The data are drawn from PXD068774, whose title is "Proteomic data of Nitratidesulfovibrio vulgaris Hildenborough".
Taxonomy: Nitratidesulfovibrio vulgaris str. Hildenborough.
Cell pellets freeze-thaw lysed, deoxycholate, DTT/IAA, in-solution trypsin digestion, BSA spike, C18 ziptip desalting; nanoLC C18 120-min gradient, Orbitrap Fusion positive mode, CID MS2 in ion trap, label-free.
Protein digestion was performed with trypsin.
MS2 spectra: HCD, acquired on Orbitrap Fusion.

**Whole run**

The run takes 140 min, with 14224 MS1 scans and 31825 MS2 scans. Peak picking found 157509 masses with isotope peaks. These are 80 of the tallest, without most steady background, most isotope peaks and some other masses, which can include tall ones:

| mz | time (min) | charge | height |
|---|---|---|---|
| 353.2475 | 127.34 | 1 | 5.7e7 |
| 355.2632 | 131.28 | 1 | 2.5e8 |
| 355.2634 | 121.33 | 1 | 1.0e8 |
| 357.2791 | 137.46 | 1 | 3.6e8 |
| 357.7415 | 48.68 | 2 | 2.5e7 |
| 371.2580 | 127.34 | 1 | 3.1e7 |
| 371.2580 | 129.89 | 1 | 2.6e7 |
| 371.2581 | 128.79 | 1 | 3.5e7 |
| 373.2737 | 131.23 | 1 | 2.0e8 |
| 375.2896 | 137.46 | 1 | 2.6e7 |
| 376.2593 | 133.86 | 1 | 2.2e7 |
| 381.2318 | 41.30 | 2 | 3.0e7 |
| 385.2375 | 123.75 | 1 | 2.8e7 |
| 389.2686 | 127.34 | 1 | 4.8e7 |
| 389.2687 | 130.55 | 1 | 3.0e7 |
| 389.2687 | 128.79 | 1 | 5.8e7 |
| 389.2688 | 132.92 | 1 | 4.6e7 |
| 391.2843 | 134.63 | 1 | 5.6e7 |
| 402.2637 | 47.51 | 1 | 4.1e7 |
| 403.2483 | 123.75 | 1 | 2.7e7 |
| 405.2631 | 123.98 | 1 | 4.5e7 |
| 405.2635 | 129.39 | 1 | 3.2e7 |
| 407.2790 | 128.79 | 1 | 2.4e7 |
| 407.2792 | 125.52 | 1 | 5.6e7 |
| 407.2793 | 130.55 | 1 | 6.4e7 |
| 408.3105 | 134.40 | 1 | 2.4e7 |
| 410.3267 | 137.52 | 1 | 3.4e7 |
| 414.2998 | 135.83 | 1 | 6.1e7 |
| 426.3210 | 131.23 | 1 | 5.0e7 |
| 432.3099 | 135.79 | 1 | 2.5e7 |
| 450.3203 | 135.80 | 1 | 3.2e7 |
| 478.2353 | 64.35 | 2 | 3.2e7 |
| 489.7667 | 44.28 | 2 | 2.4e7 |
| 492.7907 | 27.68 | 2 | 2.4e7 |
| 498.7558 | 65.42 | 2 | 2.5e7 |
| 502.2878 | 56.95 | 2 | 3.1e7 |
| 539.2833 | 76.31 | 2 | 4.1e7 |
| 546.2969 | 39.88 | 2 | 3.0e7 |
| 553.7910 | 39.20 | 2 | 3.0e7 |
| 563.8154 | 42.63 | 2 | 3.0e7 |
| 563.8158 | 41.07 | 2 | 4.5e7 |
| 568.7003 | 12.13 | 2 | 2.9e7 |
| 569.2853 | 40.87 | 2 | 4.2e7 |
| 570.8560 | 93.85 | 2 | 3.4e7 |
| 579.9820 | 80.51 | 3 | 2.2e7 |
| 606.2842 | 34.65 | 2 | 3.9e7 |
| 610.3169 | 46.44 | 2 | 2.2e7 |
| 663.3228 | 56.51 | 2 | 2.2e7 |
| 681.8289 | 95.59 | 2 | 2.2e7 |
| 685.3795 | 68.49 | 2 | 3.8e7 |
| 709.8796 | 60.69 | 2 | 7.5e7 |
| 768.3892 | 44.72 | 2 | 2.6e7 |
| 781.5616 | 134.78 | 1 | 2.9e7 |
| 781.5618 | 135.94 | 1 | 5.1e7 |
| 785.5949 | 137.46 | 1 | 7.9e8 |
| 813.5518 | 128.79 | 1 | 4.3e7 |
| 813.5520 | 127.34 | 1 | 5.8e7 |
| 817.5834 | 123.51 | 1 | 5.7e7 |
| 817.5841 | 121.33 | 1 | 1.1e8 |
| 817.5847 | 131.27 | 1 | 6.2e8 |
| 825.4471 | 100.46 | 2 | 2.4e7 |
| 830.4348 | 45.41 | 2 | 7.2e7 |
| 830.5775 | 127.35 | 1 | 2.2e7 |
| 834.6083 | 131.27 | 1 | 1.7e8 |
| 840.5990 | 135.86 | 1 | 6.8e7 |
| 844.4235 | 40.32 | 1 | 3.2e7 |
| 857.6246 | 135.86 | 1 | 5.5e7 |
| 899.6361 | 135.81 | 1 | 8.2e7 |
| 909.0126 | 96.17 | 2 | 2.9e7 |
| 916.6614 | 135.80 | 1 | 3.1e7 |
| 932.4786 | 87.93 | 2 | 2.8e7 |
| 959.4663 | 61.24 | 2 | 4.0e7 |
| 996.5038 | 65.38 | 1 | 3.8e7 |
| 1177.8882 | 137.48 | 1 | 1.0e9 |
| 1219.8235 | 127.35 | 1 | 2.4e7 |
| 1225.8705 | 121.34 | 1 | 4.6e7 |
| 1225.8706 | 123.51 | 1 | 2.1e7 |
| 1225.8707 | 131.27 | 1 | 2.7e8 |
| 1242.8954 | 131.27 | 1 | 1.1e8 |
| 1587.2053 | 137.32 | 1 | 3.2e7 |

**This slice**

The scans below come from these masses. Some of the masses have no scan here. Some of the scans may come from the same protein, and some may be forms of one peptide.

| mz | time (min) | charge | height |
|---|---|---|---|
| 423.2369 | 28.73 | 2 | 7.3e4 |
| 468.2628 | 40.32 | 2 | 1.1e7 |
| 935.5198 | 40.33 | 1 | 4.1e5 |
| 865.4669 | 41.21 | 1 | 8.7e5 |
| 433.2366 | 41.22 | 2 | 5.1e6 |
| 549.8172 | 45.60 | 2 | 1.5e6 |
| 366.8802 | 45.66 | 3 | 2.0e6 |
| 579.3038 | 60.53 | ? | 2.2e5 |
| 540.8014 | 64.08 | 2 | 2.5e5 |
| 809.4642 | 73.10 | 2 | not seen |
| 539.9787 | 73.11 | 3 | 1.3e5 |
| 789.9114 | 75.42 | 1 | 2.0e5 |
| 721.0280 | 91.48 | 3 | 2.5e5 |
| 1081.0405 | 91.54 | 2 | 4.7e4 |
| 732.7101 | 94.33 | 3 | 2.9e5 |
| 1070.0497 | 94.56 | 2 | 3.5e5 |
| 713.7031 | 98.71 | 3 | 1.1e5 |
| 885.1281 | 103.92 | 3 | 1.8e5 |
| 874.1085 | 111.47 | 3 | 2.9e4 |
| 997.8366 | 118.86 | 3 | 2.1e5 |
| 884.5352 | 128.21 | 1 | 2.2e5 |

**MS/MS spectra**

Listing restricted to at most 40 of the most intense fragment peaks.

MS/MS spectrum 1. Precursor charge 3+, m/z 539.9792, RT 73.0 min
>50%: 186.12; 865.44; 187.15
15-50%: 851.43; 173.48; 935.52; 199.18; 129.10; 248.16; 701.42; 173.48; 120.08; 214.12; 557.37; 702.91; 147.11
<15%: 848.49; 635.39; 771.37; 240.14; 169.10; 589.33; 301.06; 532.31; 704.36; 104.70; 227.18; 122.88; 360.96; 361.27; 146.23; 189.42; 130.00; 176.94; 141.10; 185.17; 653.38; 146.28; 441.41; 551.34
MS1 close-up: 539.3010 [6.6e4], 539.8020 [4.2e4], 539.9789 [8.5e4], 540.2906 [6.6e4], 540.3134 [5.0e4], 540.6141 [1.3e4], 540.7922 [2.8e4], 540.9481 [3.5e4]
Fragment assignments: 147.11 = y1, 248.16 = y2, 557.37 = y5, 701.42 = y7, 848.49 = y8, 935.52 = y9, 532.31 = y10²⁺, 653.38 = y12²⁺, 702.91 = y13²⁺, 214.12 = b2, 129.10 = y1-H2O, 186.12 = a2, 120.08 = immonium F
Best hit: NVVIEKSFGSPVITK, 0.99

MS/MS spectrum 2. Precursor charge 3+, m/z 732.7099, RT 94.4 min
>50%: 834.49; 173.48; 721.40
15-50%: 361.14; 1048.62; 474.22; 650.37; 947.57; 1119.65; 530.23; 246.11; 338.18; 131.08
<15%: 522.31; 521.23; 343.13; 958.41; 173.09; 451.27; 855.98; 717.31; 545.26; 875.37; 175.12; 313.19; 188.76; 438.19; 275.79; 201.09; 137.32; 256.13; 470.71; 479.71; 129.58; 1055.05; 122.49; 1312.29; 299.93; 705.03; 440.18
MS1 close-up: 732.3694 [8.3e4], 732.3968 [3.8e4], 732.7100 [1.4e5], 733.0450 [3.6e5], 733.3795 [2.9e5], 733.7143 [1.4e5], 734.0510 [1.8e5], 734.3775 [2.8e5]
Fragment assignments: 175.12 = y1, 338.18 = y2, 451.27 = y3, 522.31 = y4, 650.37 = y5, 721.40 = y6, 834.49 = y7, 947.57 = y8, 1048.62 = y9, 1119.65 = y10, 246.11 = b2, 361.14 = b3, 474.22 = b4, 545.26 = b5, 717.31 = b7, 875.37 = b9, 343.13 = b3-H2O, 958.41 = b10-H2O, 131.08 = a1, 173.09 = TA internal
Best hit: (+57.02)-TSDIAGDGTTTATILAQAIYR, 0.70

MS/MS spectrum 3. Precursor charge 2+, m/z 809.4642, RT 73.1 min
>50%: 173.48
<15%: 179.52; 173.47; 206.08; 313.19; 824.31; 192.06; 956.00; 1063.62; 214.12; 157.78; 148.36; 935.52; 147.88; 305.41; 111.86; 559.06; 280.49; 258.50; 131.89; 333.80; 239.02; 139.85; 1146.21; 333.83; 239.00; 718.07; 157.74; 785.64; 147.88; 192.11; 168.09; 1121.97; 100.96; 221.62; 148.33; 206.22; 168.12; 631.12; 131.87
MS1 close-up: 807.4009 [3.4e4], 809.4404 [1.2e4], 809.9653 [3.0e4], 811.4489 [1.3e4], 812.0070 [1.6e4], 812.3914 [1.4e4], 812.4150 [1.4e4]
Fragment assignments: 935.52 = y9, 1063.62 = y10, 214.12 = b2, 313.19 = b3
Best hit: NVVIEKSFGSPVITK, 0.90

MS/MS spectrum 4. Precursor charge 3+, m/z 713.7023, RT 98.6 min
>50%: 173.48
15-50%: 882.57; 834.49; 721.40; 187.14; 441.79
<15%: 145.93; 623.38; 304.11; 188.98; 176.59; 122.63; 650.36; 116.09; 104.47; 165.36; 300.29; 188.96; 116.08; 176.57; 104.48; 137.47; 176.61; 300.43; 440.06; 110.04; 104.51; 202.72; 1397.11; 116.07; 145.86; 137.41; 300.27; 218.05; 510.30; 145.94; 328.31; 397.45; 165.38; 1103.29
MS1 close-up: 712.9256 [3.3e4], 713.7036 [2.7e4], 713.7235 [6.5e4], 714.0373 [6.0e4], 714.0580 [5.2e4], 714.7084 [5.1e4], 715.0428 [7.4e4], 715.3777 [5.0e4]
Fragment assignments: 650.36 = y5, 721.40 = y6, 834.49 = y7, 304.11 = b3
Best hit: TSDIAGDGTTTATILAQAIYR, 0.60

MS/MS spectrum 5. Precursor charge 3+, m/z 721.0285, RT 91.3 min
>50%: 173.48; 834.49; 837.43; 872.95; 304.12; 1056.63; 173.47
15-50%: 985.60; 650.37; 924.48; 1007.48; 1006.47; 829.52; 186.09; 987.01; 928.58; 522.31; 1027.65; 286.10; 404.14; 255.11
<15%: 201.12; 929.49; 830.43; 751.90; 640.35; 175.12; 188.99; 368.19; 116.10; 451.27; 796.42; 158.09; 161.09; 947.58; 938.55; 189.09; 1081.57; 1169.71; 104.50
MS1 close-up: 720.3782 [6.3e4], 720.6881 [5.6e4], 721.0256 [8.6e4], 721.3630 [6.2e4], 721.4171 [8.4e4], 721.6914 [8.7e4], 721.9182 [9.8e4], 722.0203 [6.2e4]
Fragment assignments: 175.12 = y1, 451.27 = y3, 522.31 = y4, 650.37 = y5, 834.49 = y7, 947.58 = y8, 837.43 = y16²⁺, 872.95 = y17²⁺, 929.49 = y18²⁺, 987.01 = y19²⁺, 189.09 = b2, 304.12 = b3, 158.09 = y1-NH3, 286.10 = b3-H2O, 161.09 = a2
Best hit: TSDIAGDGTTTATILAQAIYR + a sodium ion in place of a proton (+21.982 Da) (site open), 0.90

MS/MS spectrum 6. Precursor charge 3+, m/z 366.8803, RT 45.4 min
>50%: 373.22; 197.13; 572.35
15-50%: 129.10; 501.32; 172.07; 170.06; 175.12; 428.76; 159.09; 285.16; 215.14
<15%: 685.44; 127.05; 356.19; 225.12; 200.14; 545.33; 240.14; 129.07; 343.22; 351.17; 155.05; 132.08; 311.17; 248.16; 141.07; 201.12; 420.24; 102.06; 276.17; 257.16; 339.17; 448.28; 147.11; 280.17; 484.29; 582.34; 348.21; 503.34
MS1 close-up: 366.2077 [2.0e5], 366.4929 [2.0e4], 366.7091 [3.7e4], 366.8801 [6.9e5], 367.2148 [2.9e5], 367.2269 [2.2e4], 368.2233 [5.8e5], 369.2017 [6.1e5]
Fragment assignments: 175.12 = y1, 276.17 = y2, 373.22 = y3, 501.32 = y4, 572.35 = y5, 685.44 = y6, 343.22 = y6²⁺, 428.76 = y8²⁺, 356.19 = y3-NH3, 484.29 = y4-NH3, 420.24 = y8-NH3²⁺, 225.12 = b2-H2O, 102.06 = a1, 215.14 = a2, 172.07 = GN internal, 200.14 = AK internal, 285.16 = LGN internal
Best hit: ELGNLAKPTR, 0.99

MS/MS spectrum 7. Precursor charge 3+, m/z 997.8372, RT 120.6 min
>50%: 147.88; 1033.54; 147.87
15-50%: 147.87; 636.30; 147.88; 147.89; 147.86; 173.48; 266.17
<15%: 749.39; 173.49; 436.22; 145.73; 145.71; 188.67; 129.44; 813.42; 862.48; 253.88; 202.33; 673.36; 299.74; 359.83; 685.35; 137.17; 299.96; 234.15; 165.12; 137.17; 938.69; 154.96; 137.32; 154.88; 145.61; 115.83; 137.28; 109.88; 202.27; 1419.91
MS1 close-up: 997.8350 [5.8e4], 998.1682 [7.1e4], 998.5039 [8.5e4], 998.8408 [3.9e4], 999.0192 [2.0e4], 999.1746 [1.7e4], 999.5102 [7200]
Fragment assignments: 234.15 = y2, 436.22 = y4, 636.30 = y6, 749.39 = y7, 862.48 = y8, 1033.54 = y10, 685.35 = b6, 813.42 = b7
Best hit: DQKEIAQVGTISANSDSTIGNIIAEAMSK, 0.90

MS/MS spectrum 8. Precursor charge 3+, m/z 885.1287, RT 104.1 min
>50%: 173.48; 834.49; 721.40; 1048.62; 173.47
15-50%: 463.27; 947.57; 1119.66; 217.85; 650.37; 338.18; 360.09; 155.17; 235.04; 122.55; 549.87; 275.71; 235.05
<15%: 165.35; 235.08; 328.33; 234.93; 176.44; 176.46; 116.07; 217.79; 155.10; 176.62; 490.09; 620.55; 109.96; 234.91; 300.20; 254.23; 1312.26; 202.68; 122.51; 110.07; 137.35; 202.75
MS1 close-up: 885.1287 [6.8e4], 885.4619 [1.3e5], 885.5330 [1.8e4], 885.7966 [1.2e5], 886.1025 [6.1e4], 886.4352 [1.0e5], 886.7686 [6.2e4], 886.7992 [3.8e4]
Compared with scan 5, this peptide measures about 492.30 Da heavier. The peaks in common include scan 5's y5, y7 and y8.
Fragment assignments: 338.18 = y2, 650.37 = y5, 721.40 = y6, 834.49 = y7, 947.57 = y8, 1048.62 = y9, 1119.66 = y10
Best hit: EVASKTSDIAGDGTTTATILAQAIYR, 0.90

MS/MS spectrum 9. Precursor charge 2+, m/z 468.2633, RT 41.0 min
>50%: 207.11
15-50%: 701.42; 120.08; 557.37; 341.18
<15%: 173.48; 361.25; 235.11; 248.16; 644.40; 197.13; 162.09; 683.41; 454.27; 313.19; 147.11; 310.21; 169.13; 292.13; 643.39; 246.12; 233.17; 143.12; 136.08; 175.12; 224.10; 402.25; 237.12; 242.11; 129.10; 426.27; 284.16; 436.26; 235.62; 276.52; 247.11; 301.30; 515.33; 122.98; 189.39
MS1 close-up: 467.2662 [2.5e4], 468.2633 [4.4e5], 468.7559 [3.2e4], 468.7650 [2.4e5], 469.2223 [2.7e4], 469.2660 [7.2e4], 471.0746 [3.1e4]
Against scan 1, the neutral mass is about 682.40 Da lighter. Shared peaks include scan 1's y1, y2, y5 and y7.
Fragment assignments: 147.11 = y1, 248.16 = y2, 361.25 = y3, 557.37 = y5, 644.40 = y6, 701.42 = y7, 235.11 = b2, 292.13 = b3, 129.10 = y1-H2O, 683.41 = y7-H2O, 207.11 = a2, 169.13 = PV-CO internal, 197.13 = PV internal, 224.10 = GSP-H2O internal, 242.11 = GSP internal, 284.16 = SPV internal, 310.21 = PVI internal, 341.18 = GSPV internal, 120.08 = immonium F
Best hit: SFGSPVITK, 0.99

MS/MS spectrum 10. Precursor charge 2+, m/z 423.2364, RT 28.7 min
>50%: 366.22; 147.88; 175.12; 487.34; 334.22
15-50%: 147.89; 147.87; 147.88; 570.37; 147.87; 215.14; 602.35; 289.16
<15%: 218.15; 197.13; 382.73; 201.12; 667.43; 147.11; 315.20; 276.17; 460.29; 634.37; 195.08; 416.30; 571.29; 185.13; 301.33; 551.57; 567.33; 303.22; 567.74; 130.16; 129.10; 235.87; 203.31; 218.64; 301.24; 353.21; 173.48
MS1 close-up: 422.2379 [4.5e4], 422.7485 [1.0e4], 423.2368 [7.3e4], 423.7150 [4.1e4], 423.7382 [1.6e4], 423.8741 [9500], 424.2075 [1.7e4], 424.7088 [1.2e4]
Fragment assignments: 175.12 = y1, 303.22 = y2, 416.30 = y3, 487.34 = y4, 634.37 = y5, 366.22 = y6²⁺, 570.37 = y5-CH4SO, 667.43 = y6-CH4SO, 334.22 = y6-CH4SO²⁺, 195.08 = b2-NH3
Best hit: NPM(+15.99)AIKR, 0.98

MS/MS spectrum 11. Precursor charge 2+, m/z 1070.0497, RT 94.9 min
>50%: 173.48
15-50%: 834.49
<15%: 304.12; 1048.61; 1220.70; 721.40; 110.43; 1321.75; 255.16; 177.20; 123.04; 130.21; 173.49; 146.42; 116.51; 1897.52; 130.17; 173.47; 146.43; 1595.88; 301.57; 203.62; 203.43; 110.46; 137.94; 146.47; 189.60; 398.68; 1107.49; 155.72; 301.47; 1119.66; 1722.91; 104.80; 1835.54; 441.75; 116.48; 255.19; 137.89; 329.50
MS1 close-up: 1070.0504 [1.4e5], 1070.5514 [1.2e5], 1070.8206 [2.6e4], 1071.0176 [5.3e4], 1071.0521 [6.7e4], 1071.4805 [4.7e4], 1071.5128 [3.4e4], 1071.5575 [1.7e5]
Relative to scan 8, the neutral mass is about 514.28 Da lighter. Shared peaks include scan 8's y6, y7, y9 and y10.
Fragment assignments: 721.40 = y6, 834.49 = y7, 1048.61 = y9, 1119.66 = y10, 1220.70 = y11, 1321.75 = y12, 1722.91 = y17, 304.12 = b3
Best hit: TSDIAGDGTTTATILAQAIYR, 0.90

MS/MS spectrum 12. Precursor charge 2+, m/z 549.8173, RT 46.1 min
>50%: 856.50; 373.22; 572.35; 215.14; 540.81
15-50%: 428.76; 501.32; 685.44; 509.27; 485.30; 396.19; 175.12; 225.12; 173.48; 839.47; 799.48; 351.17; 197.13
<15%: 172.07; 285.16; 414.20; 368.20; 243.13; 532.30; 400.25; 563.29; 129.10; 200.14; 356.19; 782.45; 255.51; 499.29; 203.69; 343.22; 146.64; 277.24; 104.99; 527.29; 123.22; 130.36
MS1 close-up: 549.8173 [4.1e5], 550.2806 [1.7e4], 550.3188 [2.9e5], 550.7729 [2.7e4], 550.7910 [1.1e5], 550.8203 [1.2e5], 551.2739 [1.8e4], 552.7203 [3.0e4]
Same neutral mass as scan 6, at another charge. The peaks in common include that scan's y1, y3, y4, y5, y6, y6²⁺ and y8²⁺.
Fragment assignments: 175.12 = y1, 373.22 = y3, 501.32 = y4, 572.35 = y5, 685.44 = y6, 343.22 = y6²⁺, 799.48 = y7, 400.25 = y7²⁺, 856.50 = y8, 428.76 = y8²⁺, 485.30 = y9²⁺, 243.13 = b2, 414.20 = b4, 527.29 = b5, 356.19 = y3-NH3, 782.45 = y7-NH3, 839.47 = y8-NH3, 225.12 = b2-H2O, 396.19 = b4-H2O, 509.27 = b5-H2O, 215.14 = a2, 499.29 = a5, 540.81 = precursor-H2O²⁺, 172.07 = GN internal, 200.14 = AK internal, 285.16 = LGN internal
Best hit: ELGNLAKPTR, 0.99

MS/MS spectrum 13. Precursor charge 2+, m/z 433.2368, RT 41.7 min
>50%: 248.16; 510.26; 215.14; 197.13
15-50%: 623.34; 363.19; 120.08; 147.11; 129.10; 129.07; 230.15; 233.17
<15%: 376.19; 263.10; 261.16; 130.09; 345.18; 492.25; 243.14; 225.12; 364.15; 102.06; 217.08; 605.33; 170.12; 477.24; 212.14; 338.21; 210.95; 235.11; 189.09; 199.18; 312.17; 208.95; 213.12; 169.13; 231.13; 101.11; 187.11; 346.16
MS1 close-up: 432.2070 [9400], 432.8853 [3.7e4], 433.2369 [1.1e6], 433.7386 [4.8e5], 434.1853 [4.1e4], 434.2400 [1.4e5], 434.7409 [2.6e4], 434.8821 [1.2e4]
Fragment assignments: 147.11 = y1, 248.16 = y2, 363.19 = y3, 510.26 = y4, 623.34 = y5, 312.17 = y5²⁺, 243.14 = b2, 129.10 = y1-H2O, 130.09 = y1-NH3, 230.15 = y2-H2O, 231.13 = y2-NH3, 345.18 = y3-H2O, 346.16 = y3-NH3, 492.25 = y4-H2O, 605.33 = y5-H2O, 225.12 = b2-H2O, 338.21 = b3-H2O, 102.06 = a1, 215.14 = a2, 189.09 = DT-CO internal, 217.08 = DT internal, 233.17 = LF-CO internal, 235.11 = FD-CO internal, 261.16 = LF internal, 263.10 = FD internal, 364.15 = FDT internal, 376.19 = LFD internal, 477.24 = LFDT internal, 101.11 = immonium K, 120.08 = immonium F
Best hit: EILFDTK, 0.99

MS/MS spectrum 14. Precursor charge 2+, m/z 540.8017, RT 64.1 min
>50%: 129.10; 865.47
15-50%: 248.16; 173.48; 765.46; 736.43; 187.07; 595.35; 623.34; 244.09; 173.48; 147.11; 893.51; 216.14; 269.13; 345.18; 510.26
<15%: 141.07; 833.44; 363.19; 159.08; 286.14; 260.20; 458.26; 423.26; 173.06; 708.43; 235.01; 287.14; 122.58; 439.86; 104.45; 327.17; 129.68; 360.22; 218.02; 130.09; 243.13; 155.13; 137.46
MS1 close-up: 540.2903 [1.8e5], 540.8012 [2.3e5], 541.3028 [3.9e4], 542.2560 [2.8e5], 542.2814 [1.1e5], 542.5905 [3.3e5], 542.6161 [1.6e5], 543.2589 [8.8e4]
Against scan 13, the neutral mass is about 215.13 Da heavier. The peaks in common include scan 13's y1, y2, y3, y4 and y5. Moved by the same mass: that scan's b2 to 458.26 (b4 here).
Fragment assignments: 147.11 = y1, 248.16 = y2, 363.19 = y3, 510.26 = y4, 623.34 = y5, 736.43 = y6, 865.47 = y7, 216.14 = b2, 345.18 = b3, 458.26 = b4, 833.44 = b7, 129.10 = y1-H2O, 130.09 = y1-NH3, 327.17 = b3-H2O
Best hit: SKEILFDTK, 0.99

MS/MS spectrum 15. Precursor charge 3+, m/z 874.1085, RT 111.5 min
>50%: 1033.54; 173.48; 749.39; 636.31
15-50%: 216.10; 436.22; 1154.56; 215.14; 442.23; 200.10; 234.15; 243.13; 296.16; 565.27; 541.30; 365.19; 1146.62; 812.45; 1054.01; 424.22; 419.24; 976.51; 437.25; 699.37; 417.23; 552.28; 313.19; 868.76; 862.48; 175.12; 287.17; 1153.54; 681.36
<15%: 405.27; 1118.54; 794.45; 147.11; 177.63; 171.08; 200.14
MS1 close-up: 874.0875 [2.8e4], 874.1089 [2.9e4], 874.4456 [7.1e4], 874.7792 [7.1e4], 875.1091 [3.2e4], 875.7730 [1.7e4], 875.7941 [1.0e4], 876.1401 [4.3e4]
Against scan 7, this peptide measures about 371.19 Da lighter. Recurring here: scan 7's y2, y4, y6, y7, y8 and y10. Moved by the same mass: that scan's b7 to 442.23 (b4 here).
Fragment assignments: 147.11 = y1, 234.15 = y2, 365.19 = y3, 436.22 = y4, 565.27 = y5, 636.31 = y6, 749.39 = y7, 862.48 = y8, 976.51 = y9, 1033.54 = y10, 1146.62 = y11, 243.13 = b2, 442.23 = b4, 541.30 = b5, 699.37 = b7, 812.45 = b8, 296.16 = b3-H2O, 424.22 = b4-H2O, 681.36 = b7-H2O, 794.45 = b8-H2O, 215.14 = a2, 200.10 = AQ internal, 313.19 = IAQ internal
Best hit: EIAQVGTISANSDSTIGNIIAEAMSK, 0.99

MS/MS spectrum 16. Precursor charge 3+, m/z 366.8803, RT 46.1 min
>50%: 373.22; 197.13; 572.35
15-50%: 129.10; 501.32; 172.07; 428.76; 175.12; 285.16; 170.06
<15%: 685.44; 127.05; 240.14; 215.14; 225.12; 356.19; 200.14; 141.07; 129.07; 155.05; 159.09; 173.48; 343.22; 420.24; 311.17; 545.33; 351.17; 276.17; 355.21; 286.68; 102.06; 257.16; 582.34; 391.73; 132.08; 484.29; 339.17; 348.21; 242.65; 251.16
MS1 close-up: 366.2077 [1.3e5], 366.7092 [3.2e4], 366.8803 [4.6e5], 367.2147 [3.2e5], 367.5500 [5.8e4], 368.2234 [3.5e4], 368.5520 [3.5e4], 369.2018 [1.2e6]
Same precursor as scan 6. Shared peaks include scan 6's y1, y2, y3, y4, y5, y6, y6²⁺ and y8²⁺.
Fragment assignments: 175.12 = y1, 276.17 = y2, 373.22 = y3, 501.32 = y4, 251.16 = y4²⁺, 572.35 = y5, 286.68 = y5²⁺, 685.44 = y6, 343.22 = y6²⁺, 428.76 = y8²⁺, 355.21 = y3-H2O, 356.19 = y3-NH3, 484.29 = y4-NH3, 242.65 = y4-NH3²⁺, 391.73 = y7-NH3²⁺, 420.24 = y8-NH3²⁺, 225.12 = b2-H2O, 102.06 = a1, 215.14 = a2, 172.07 = GN internal, 200.14 = AK internal, 285.16 = LGN internal
Best hit: ELGNLAKPTR, 0.99

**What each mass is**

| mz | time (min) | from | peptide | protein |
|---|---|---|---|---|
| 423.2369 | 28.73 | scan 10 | NPM(+15.99)AIKR | groEL |
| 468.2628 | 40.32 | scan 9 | SFGSPVITK | groEL |
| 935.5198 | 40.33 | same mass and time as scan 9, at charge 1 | SFGSPVITK | groEL |
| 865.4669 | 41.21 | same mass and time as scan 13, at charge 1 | EILFDTK | groEL |
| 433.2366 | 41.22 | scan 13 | EILFDTK | groEL |
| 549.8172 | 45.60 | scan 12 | ELGNLAKPTR | groEL |
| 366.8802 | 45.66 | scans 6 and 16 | ELGNLAKPTR | groEL |
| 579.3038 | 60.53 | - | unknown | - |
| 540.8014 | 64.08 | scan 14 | SKEILFDTK | groEL |
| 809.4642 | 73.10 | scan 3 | NVVIEKSFGSPVITK | groEL |
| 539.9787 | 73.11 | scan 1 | NVVIEKSFGSPVITK | groEL |
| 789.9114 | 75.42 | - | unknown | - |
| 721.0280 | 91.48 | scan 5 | TSDIAGDGTTTATILAQAIYR plus a sodium ion in place of a proton (+21.982 Da), site not determined | groEL |
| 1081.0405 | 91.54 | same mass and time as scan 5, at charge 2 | TSDIAGDGTTTATILAQAIYR with a sodium ion in place of a proton (+21.982 Da); the site is not settled | groEL |
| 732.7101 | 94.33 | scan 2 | (+57.02)-TSDIAGDGTTTATILAQAIYR (uncertain) | groEL, if the peptide is right |
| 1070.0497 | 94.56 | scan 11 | TSDIAGDGTTTATILAQAIYR | groEL |
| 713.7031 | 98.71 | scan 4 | TSDIAGDGTTTATILAQAIYR (uncertain) | groEL, if the peptide is right |
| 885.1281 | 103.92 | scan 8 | EVASKTSDIAGDGTTTATILAQAIYR | groEL |
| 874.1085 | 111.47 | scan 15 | EIAQVGTISANSDSTIGNIIAEAMSK | groEL |
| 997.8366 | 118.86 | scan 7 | DQKEIAQVGTISANSDSTIGNIIAEAMSK | groEL |
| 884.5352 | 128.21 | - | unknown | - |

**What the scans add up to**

- Scans 1, 3, 5, 6, 7, 8, 9, 10, 11, 12, 13, 14, 15 and 16: 10 peptides of Chaperonin GroEL (groEL, Q72AL6). These scans cover residues 3-11, 37-51, 76-101, 112-118 and 130-168 of its 547 residues. Scans 2 and 4 may belong here too.